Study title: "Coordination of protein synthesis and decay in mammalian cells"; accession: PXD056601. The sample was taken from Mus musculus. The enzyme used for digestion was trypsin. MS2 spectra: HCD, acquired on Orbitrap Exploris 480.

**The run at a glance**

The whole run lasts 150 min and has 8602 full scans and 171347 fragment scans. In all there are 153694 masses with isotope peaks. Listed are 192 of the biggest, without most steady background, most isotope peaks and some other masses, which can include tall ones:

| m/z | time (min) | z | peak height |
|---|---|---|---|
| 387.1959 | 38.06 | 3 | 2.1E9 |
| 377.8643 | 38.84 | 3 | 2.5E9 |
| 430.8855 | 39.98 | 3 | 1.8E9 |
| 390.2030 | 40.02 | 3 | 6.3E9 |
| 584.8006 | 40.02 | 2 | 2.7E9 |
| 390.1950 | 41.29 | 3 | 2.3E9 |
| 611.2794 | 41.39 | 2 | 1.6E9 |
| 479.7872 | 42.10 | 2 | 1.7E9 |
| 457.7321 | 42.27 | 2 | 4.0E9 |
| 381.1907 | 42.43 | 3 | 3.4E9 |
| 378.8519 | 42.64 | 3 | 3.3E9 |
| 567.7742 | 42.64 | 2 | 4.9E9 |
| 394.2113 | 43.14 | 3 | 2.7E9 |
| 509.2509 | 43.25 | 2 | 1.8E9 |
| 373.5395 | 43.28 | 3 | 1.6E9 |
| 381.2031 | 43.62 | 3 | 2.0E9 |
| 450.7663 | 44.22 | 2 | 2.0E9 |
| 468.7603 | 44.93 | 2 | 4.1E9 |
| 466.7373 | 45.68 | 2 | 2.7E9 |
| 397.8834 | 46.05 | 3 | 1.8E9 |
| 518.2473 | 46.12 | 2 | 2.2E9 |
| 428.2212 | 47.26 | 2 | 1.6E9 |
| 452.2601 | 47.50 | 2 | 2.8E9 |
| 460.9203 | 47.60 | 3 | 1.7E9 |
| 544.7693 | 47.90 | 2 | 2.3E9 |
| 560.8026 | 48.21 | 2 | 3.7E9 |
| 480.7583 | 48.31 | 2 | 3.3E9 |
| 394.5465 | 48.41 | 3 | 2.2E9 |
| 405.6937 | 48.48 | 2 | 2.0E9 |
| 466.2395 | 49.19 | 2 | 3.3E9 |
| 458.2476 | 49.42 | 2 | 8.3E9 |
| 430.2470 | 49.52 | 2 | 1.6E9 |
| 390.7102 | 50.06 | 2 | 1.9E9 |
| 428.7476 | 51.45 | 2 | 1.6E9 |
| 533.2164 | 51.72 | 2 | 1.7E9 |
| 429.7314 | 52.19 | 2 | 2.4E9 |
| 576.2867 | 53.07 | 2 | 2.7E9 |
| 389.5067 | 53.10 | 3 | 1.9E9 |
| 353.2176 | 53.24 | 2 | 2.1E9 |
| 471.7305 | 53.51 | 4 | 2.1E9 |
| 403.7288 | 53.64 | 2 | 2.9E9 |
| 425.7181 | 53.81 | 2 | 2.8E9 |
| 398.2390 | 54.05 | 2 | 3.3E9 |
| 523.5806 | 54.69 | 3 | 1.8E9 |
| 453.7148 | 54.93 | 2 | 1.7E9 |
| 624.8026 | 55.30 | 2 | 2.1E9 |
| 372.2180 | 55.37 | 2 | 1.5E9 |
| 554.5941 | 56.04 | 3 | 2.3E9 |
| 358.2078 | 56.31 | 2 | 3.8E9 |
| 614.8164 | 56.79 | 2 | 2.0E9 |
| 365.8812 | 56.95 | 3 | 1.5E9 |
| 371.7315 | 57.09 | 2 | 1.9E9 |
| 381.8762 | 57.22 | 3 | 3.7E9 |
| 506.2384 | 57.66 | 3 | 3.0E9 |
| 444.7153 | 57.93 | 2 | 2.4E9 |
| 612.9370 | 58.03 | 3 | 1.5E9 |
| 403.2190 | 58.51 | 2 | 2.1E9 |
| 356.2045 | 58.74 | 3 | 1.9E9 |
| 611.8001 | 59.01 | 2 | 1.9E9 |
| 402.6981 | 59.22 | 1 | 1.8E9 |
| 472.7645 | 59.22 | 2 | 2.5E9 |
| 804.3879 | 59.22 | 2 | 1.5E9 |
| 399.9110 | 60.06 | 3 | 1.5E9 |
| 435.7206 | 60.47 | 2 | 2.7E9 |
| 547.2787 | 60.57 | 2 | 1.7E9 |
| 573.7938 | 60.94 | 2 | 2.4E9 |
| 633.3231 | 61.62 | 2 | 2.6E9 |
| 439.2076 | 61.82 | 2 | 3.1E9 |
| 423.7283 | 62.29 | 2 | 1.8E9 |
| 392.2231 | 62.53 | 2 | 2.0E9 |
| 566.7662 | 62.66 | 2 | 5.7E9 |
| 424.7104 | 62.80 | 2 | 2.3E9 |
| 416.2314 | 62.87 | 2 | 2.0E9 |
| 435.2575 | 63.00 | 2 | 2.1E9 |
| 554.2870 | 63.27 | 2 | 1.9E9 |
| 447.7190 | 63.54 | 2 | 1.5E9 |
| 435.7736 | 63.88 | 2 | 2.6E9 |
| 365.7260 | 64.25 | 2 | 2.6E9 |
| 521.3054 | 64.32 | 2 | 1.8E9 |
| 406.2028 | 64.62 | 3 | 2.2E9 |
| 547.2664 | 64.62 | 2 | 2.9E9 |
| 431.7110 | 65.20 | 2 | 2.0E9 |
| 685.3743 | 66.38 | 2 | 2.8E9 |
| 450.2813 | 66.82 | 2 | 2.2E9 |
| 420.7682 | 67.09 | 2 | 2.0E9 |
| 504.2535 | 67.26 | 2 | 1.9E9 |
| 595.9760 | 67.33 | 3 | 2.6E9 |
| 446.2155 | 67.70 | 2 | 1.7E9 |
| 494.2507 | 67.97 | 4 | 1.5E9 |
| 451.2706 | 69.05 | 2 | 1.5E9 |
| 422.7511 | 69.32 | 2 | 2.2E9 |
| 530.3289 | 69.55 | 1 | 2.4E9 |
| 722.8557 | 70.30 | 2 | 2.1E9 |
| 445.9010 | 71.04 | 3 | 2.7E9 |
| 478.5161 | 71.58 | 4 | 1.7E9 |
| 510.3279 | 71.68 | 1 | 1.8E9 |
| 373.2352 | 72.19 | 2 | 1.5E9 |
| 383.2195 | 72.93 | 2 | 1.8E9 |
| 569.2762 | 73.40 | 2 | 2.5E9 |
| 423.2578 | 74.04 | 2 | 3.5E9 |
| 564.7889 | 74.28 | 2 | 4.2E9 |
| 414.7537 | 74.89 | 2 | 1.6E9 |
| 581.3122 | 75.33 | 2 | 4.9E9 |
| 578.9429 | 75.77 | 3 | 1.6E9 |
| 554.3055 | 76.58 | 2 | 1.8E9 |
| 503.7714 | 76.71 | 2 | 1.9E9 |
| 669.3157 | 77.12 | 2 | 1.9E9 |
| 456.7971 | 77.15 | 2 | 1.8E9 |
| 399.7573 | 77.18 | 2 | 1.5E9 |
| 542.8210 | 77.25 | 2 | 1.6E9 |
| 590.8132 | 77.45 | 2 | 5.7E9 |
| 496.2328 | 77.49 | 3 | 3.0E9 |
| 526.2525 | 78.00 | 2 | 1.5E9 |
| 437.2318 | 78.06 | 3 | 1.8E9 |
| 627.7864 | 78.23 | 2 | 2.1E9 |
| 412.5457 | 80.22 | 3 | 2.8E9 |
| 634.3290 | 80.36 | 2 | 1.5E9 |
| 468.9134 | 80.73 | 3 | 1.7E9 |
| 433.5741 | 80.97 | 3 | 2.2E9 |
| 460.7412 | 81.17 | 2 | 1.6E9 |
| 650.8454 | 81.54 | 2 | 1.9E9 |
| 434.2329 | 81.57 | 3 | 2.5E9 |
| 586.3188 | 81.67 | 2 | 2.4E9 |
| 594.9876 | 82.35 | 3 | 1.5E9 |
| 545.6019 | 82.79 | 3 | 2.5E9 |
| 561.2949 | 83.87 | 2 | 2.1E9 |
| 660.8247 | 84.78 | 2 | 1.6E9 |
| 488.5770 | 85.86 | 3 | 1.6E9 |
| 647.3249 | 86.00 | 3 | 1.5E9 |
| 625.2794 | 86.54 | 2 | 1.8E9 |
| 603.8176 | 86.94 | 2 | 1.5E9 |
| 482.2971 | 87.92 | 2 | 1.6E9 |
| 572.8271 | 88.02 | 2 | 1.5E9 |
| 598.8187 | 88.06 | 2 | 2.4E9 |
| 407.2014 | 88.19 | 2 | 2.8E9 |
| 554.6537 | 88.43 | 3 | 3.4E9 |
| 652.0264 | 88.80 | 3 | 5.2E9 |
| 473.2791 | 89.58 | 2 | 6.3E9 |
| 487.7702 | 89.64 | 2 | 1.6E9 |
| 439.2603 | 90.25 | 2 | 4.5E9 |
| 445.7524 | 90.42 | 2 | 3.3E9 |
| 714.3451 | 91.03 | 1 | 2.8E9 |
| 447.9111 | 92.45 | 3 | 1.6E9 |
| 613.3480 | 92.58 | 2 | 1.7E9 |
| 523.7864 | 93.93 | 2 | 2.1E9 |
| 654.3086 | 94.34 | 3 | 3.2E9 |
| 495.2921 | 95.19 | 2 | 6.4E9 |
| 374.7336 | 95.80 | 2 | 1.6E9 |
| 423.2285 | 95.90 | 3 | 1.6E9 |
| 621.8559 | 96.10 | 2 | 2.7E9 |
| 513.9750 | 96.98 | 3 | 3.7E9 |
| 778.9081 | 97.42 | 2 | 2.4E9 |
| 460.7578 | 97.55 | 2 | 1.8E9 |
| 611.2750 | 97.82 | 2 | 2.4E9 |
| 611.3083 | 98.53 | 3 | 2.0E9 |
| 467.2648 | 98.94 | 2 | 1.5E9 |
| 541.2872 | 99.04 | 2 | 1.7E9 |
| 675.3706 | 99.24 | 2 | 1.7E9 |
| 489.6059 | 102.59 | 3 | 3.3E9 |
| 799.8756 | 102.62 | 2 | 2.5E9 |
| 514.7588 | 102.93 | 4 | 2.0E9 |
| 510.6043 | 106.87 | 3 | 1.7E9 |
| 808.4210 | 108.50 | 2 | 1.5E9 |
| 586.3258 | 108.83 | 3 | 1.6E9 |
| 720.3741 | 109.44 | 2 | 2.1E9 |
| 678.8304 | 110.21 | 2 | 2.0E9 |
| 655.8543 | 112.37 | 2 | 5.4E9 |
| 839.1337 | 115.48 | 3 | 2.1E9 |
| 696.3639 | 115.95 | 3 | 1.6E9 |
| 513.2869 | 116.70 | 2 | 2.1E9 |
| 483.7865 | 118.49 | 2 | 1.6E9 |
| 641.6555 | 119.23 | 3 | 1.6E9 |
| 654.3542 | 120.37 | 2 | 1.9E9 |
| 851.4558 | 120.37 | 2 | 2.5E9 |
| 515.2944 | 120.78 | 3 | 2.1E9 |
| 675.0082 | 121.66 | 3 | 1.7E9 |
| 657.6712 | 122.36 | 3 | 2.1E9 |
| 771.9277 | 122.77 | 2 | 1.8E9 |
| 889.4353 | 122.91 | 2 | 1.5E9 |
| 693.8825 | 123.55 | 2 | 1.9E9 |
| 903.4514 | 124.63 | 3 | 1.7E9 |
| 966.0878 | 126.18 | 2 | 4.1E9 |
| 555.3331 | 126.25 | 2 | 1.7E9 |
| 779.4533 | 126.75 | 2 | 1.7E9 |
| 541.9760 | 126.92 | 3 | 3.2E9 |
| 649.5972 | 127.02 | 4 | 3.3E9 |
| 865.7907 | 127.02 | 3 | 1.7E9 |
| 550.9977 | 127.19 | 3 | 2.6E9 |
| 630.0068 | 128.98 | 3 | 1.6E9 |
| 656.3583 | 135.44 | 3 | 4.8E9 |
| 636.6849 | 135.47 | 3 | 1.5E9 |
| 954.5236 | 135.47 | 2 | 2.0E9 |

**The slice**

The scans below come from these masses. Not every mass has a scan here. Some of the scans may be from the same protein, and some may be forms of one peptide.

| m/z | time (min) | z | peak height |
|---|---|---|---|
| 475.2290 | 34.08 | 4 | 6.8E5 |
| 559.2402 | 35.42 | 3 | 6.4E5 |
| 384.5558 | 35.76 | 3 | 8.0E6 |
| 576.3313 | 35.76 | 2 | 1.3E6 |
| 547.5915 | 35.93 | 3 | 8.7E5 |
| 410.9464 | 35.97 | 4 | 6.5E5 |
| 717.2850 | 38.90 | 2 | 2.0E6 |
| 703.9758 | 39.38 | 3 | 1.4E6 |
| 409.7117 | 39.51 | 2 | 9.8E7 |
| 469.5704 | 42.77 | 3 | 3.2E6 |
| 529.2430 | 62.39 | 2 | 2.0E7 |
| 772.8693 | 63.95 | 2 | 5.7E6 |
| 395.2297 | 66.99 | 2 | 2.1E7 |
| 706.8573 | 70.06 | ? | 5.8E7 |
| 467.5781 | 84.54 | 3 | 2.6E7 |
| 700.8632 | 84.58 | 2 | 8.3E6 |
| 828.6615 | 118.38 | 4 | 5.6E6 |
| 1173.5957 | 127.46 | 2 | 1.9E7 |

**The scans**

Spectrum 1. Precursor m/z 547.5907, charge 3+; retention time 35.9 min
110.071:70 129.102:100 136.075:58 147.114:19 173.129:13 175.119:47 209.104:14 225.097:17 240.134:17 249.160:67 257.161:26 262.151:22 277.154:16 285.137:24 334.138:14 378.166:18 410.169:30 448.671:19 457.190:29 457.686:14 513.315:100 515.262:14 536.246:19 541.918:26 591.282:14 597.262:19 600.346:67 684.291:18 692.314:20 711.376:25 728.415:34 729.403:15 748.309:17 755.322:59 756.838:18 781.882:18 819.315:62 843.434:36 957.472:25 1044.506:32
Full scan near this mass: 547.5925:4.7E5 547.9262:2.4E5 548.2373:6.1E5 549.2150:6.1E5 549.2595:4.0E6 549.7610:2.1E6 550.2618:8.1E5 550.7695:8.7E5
Match: KEDSHSNDQSPQIR
Est. probability: 0.99
Source protein: Echinoderm microtubule-associated protein-like 4 (Eml4, Q3UMY5)
Fragment matches: y1 at 175.119; y4 at 513.315; y4++ at 257.161; y5 at 600.346; y6 at 728.415; y7 at 843.434; y8 at 957.472; y9 at 1044.506; y10++ at 591.282; y12++ at 692.314; y13++ at 756.838; b5 at 597.262; b6 at 684.291; b8++ at 457.190; y6-NH3 at 711.376; b2-H2O at 240.134; b6-NH3++ at 334.138; b8-NH3++ at 448.671; precursor-NH3+++ at 541.918; int(SH) at 225.097; immonium H at 110.071

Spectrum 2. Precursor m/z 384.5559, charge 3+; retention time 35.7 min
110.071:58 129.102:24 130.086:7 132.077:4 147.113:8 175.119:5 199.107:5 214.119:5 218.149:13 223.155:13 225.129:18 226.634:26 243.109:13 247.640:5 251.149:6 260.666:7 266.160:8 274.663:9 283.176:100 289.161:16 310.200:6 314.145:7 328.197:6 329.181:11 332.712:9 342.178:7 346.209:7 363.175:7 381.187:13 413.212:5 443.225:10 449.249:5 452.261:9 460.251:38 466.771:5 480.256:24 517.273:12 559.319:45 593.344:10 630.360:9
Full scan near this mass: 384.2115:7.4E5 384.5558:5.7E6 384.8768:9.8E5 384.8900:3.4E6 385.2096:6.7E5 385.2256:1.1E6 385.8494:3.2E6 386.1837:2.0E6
Match: HKDVIVNQAK
Est. probability: 0.99
Source protein: Echinoderm microtubule-associated protein-like 4 (Eml4, Q3UMY5)
Fragment matches: y1 at 147.113; y2 at 218.149; y3 at 346.209; y4 at 460.251; y5 at 559.319; b2 at 266.160; b3 at 381.187; b4 at 480.256; b5 at 593.344; y1-H2O at 129.102; y1-NH3 at 130.086; y3-H2O at 328.197; y3-NH3 at 329.181; y4-NH3 at 443.225; b3-H2O at 363.175; a4 at 452.261; int(VN) at 214.119; int(NQ) at 243.109; int(NQA) at 314.145; int(VNQ) at 342.178; int(VNQA) at 413.212; immonium H at 110.071

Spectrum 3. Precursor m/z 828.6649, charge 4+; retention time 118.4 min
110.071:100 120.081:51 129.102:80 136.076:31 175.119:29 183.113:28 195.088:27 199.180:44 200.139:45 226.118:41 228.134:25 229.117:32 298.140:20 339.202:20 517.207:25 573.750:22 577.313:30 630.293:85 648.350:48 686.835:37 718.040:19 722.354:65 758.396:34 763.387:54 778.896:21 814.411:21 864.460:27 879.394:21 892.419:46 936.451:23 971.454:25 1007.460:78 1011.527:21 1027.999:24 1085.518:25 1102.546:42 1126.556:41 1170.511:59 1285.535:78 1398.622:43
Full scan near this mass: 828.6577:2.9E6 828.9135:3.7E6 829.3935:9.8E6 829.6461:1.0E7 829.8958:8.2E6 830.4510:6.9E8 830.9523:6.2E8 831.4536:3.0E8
Match: QVVEEPSPQLPADKFSADFVDFTSQC[+57.0215]LKK selected as M+1
Est. probability: 0.60
Source protein: Dual specificity mitogen-activated protein kinase kinase 6 (Map2k6, P70236), if the peptide is right
Fragment matches: y7 at 864.460; y8 at 1011.527; y9 at 1126.556; y19++ at 1102.546; b2 at 228.134; y1-H2O at 129.102; a2 at 200.139; immonium F at 120.081

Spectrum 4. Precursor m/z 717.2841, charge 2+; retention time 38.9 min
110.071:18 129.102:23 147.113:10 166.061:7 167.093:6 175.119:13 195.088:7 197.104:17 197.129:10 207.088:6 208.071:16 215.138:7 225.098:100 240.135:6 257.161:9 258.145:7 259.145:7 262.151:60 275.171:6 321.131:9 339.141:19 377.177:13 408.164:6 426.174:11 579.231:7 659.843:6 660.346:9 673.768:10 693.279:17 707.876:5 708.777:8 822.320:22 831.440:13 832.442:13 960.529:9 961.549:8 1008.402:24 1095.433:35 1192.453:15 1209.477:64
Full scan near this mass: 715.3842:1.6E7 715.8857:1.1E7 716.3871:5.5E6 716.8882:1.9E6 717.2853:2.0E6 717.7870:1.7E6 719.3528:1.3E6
Match: SHNSWENSDDSR
Est. probability: 0.99
Source protein: Echinoderm microtubule-associated protein-like 4 (Eml4, Q3UMY5)
Fragment matches: y1 at 175.119; y2 at 262.151; y3 at 377.177; y5 at 579.231; y6 at 693.279; y7 at 822.320; y8 at 1008.402; y9 at 1095.433; y10 at 1209.477; y11++ at 673.768; b2 at 225.098; b3 at 339.141; b4 at 426.174; y10-NH3 at 1192.453; b2-H2O at 207.088; b3-H2O at 321.131; b4-H2O at 408.164; a2 at 197.104; precursor-NH3++ at 708.777; immonium H at 110.071

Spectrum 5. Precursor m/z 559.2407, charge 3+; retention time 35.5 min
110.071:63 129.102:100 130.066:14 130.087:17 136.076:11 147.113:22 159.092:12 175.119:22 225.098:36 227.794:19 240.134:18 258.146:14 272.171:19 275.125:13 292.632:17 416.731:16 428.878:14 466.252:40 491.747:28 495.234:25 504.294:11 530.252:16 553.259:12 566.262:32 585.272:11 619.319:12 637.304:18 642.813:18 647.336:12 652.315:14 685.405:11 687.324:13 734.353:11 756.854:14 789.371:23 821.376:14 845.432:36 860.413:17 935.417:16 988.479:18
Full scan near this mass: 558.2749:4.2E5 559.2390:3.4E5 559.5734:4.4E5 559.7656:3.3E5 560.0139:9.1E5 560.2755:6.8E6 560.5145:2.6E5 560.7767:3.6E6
Relative to scan 4, this peptide measures about 242.15 Da heavier. The peaks in common include that scan's b2. Shifted by that mass: scan 4's y2 to 504.294 (y4 here), y3 to 619.319 (y5 here), y5 to 821.376 (y7 here), y6 to 935.417 (y8 here).
Match: SHNSWENSDDSRNK
Est. probability: 0.99
Source protein: Echinoderm microtubule-associated protein-like 4 (Eml4, Q3UMY5)
Fragment matches: y1 at 147.113; y4 at 504.294; y5 at 619.319; y6 at 734.353; y7 at 821.376; y8 at 935.417; b2 at 225.098; y1-H2O at 129.102; y1-NH3 at 130.087; immonium H at 110.071; immonium W at 159.092
Another precursor seems to contribute: AHSAGAAASGGGGPQAQAHGEPHGR (4+), giving y1 at 175.119; y4 at 466.252; b6 at 495.234; b8 at 637.304; y6 at 652.315; y7 at 789.371; y8 at 860.413

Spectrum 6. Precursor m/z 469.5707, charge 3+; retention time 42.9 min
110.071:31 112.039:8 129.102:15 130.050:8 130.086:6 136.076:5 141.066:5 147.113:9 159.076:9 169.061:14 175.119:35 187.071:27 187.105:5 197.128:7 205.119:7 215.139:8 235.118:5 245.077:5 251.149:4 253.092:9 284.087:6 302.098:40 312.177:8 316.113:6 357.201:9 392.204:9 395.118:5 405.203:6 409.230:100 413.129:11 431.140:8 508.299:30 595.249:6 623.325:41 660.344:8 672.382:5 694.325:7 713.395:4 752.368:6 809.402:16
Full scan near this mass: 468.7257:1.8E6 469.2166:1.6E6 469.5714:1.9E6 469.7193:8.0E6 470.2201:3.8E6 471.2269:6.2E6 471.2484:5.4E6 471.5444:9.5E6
Match: ELMSHHLQQQR
Est. probability: 0.60
Not ruled out: GVRPVSFSDWEK (0.10)
Different peptides fit this precursor.
Source protein: Nuclear receptor coactivator 3 (Ncoa3, O09000), if the peptide is right
Fragment matches, taking the likeliest candidate: y1 at 175.119; y5 at 672.382; a2 at 215.139; immonium H at 110.071

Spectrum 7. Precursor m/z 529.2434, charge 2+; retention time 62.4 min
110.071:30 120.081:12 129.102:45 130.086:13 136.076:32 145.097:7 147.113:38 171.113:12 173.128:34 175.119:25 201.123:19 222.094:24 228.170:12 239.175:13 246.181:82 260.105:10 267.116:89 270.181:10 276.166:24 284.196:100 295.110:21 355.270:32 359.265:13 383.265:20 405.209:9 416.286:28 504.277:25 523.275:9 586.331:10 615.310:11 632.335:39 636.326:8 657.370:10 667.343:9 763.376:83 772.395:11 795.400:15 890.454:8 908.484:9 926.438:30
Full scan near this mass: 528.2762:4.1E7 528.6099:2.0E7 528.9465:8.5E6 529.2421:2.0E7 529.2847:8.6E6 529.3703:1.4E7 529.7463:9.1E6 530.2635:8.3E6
Match: MYMQVETR
Est. probability: 0.99
Source protein: Cytochrome b-245 chaperone 1 (Cybc1, Q3TYS2)
Fragment matches: y1 at 175.119; y2 at 276.166; y3 at 405.209; y4 at 504.277; y5 at 632.335; y6 at 763.376; y7 at 926.438; b2 at 295.110; y5-NH3 at 615.310; a2 at 267.116; immonium Y at 136.076

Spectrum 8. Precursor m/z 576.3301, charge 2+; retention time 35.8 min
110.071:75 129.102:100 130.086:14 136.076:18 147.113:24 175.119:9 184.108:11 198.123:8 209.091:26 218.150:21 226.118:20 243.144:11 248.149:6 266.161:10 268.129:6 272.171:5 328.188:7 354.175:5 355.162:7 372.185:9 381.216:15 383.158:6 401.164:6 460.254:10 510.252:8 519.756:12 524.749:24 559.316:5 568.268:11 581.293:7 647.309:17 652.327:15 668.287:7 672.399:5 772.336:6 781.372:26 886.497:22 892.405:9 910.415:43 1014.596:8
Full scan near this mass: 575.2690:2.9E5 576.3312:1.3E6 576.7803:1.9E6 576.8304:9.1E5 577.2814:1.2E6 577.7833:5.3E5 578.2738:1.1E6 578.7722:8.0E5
Same neutral mass as scan 2, at another charge and at about the same time. Shared peaks include that scan's b2, y1, y2, y4 and y5.
Match: HKDVIVNQAK
Est. probability: 0.99
Source protein: Echinoderm microtubule-associated protein-like 4 (Eml4, Q3UMY5)
Fragment matches: y1 at 147.113; y2 at 218.150; y4 at 460.254; y5 at 559.316; y6 at 672.399; y8 at 886.497; y9 at 1014.596; b2 at 266.161; y1-H2O at 129.102; y1-NH3 at 130.086; y6-NH3++ at 328.188; b2-H2O at 248.149; immonium H at 110.071
Another precursor seems to contribute: NKEEAAEYAK (2+), giving b2 at 243.144; b3 at 372.185; y4 at 510.252; y5 at 581.293; y6 at 652.327; y7 at 781.372; y8 at 910.415

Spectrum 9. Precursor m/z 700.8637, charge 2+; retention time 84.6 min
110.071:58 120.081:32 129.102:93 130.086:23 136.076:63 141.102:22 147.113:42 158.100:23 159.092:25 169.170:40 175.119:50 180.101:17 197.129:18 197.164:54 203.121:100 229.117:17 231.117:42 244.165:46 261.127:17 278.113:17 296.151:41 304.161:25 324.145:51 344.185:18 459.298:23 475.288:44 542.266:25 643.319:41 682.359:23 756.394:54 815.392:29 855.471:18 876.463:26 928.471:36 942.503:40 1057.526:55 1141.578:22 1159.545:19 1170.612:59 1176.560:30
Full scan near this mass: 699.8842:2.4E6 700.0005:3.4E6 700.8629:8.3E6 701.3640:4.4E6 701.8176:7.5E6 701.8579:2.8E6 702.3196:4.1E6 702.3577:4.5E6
Match: MVLDSVLTTHER
Est. probability: 0.99
Source protein: Large ribosomal subunit protein mL48 (Mrpl48, Q8JZS9)
Fragment matches: y1 at 175.119; y2 at 304.161; y4 at 542.266; y5 at 643.319; y6 at 756.394; y7 at 855.471; y8 at 942.503; y9 at 1057.526; y10 at 1170.612; b2 at 231.117; a2 at 203.121; immonium H at 110.071

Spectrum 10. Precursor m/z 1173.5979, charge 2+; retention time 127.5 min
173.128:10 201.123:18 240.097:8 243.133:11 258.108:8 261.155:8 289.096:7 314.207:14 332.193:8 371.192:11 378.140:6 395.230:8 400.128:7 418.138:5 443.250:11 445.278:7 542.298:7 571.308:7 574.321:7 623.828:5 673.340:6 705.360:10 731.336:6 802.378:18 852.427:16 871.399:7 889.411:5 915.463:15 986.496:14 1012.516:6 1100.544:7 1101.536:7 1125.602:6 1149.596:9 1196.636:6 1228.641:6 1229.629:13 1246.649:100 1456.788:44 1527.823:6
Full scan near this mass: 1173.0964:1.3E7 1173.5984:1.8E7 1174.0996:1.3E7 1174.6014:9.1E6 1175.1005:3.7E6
Match: unknown

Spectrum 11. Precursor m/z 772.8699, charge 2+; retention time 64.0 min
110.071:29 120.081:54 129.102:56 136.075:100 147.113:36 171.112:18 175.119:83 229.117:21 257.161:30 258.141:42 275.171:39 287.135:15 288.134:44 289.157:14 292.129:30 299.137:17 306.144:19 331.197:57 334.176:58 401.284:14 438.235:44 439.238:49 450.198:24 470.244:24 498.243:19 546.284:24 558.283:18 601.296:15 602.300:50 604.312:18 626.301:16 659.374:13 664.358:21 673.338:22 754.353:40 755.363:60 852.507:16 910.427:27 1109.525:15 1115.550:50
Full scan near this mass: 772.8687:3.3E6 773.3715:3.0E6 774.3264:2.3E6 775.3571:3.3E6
Match: LDNSPNMNISQPSK
Est. probability: 0.90
Source protein: Nuclear receptor coactivator 3 (Ncoa3, O09000)
Fragment matches: y1 at 147.113; y3 at 331.197; y5 at 546.284; y6 at 659.374; y10 at 1115.550; y10++ at 558.283; b2 at 229.117; y1-H2O at 129.102

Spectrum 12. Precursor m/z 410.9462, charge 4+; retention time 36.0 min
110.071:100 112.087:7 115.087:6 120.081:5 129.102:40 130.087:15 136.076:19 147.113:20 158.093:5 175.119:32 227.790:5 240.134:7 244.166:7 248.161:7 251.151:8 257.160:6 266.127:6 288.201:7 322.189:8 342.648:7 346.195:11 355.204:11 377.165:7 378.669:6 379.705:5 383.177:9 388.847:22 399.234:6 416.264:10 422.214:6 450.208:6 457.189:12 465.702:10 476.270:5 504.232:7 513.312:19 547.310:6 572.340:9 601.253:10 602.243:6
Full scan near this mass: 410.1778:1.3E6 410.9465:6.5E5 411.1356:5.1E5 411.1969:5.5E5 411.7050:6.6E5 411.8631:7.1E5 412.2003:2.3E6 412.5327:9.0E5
The same neutral mass as scan 1, at another charge and at about the same time. The peaks in common include that scan's b8++, y1, y4 and y4++.
Match: KEDSHSNDQSPQIR
Est. probability: 0.99
Source protein: Echinoderm microtubule-associated protein-like 4 (Eml4, Q3UMY5)
Fragment matches: y1 at 175.119; y2 at 288.201; y3 at 416.264; y4 at 513.312; y4++ at 257.160; y7++ at 422.214; b6++ at 342.648; b8++ at 457.189; y1-NH3 at 158.093; y3-NH3 at 399.234; b2-H2O at 240.134; immonium H at 110.071; immonium R-NH3 at 112.087

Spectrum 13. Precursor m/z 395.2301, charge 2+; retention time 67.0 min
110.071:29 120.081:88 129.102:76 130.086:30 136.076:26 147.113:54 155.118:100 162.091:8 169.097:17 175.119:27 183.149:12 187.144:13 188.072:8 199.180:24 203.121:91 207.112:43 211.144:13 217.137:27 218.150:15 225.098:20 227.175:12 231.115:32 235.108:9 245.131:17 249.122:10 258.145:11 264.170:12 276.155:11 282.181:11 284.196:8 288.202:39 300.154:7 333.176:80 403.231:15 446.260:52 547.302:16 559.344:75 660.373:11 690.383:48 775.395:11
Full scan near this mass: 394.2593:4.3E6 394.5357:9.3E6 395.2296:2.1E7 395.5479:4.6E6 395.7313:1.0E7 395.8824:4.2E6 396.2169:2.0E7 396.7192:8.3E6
Match: VMLIGEK
Est. probability: 0.99
Source protein: BAG family molecular chaperone regulator 1 (Bag1, Q60739)
Fragment matches: y1 at 147.113; y2 at 276.155; y3 at 333.176; y4 at 446.260; y5 at 559.344; y6 at 690.383; b2 at 231.115; y1-H2O at 129.102; y1-NH3 at 130.086; y2-H2O at 258.145; a2 at 203.121; int(LI-CO) at 199.180; int(ML-CO) at 217.137; int(LI) at 227.175; int(ML) at 245.131; int(LIG) at 284.196; int(IGE) at 300.154

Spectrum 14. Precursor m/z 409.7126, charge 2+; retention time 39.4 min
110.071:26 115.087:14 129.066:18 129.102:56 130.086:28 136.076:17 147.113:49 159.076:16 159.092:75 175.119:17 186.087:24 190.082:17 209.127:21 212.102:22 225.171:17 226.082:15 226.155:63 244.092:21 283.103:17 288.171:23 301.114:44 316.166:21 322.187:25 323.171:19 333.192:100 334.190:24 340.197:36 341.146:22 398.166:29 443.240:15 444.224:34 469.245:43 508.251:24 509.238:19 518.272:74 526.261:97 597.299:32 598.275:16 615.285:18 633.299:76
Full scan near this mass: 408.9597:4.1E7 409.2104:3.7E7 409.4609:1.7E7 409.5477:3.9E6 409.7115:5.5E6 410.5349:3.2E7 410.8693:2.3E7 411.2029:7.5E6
Match: unassigned
A peptide near this m/z would explain some peaks: KPNEGADGQWK (3+), giving y1 at 147.113; b2 at 226.155; y2 at 333.192; b3 at 340.197; y4 at 518.272; b5 at 526.261; b6 at 597.299; y5 at 633.299

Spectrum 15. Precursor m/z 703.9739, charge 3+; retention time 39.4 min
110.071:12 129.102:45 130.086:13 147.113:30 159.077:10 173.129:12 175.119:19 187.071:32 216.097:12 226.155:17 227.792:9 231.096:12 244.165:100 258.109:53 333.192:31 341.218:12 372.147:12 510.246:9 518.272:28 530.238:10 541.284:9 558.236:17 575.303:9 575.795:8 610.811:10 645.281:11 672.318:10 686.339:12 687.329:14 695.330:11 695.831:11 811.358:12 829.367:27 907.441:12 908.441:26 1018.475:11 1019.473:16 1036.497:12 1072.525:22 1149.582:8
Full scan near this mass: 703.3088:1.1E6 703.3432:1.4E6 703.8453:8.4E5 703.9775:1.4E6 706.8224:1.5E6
Match: LSQC[+57.0215]SC[+57.0215]STNPSSGQEKDPK
Est. probability: 0.60
Source protein: Nuclear receptor coactivator 3 (Ncoa3, O09000), if the peptide is right
Fragment matches: y1 at 147.113; y2 at 244.165; y10 at 1072.525; y15++ at 811.358; y1-H2O at 129.102; y1-NH3 at 130.086; y2-H2O at 226.155; b5-H2O at 558.236; a2 at 173.129

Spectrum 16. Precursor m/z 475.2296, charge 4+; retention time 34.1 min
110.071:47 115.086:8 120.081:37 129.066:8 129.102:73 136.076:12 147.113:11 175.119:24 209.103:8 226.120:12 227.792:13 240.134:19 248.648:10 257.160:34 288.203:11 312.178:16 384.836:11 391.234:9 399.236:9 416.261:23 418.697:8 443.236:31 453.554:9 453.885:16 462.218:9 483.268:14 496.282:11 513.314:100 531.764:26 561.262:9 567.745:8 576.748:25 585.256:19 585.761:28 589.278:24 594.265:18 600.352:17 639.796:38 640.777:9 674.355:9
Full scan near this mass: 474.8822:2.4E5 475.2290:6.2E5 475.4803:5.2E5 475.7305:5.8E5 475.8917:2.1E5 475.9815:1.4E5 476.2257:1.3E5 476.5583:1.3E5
Relative to scan 12, this peptide measures about 257.13 Da heavier. Recurring here: scan 12's y1, y2, y3, y4 and y4++.
Match: EKKEDSHSNDQSPQIR
Est. probability: 0.90
Source protein: Echinoderm microtubule-associated protein-like 4 (Eml4, Q3UMY5)
Fragment matches: y1 at 175.119; y2 at 288.203; y3 at 416.261; y4 at 513.314; y4++ at 257.160; y5 at 600.352; y3-NH3 at 399.236; y4-NH3 at 496.282; y4-NH3++ at 248.648; b2-H2O at 240.134; b7-H2O++ at 418.697; b8-H2O++ at 462.218; b10-H2O++ at 576.748; b11-H2O++ at 640.777; int(PQ) at 226.120; immonium H at 110.071

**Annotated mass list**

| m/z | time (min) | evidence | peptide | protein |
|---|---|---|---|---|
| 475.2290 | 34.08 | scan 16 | EKKEDSHSNDQSPQIR | Eml4 |
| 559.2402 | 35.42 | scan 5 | SHNSWENSDDSRNK | Eml4 |
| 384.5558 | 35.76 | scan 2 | HKDVIVNQAK | Eml4 |
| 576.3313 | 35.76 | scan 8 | HKDVIVNQAK | Eml4 |
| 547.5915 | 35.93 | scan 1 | KEDSHSNDQSPQIR | Eml4 |
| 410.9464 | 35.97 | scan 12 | KEDSHSNDQSPQIR | Eml4 |
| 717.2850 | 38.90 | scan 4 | SHNSWENSDDSR | Eml4 |
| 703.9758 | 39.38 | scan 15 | LSQC[+57.0215]SC[+57.0215]STNPSSGQEKDPK (uncertain) | Ncoa3, if the peptide is right |
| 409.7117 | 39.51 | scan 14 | unknown | - |
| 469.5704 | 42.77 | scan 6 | ELMSHHLQQQR (uncertain) | Ncoa3, if the peptide is right |
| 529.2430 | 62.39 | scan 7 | MYMQVETR | Cybc1 |
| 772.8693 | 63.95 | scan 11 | LDNSPNMNISQPSK | Ncoa3 |
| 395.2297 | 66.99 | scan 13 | VMLIGEK | Bag1 |
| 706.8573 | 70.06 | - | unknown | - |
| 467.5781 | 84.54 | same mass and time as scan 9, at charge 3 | MVLDSVLTTHER | Mrpl48 |
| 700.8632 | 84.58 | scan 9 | MVLDSVLTTHER | Mrpl48 |
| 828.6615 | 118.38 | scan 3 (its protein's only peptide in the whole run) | QVVEEPSPQLPADKFSADFVDFTSQC[+57.0215]LKK selected as M+1 (uncertain) | Map2k6, if the peptide is right (rests on one peptide) |
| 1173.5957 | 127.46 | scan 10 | unknown | - |

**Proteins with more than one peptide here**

- Scans 1, 2, 4, 5, 8, 12 and 16: 5 peptides of Echinoderm microtubule-associated protein-like 4 (Eml4, Q3UMY5). These scans cover residues 127-142, 181-194 and 215-224 of its 988 residues.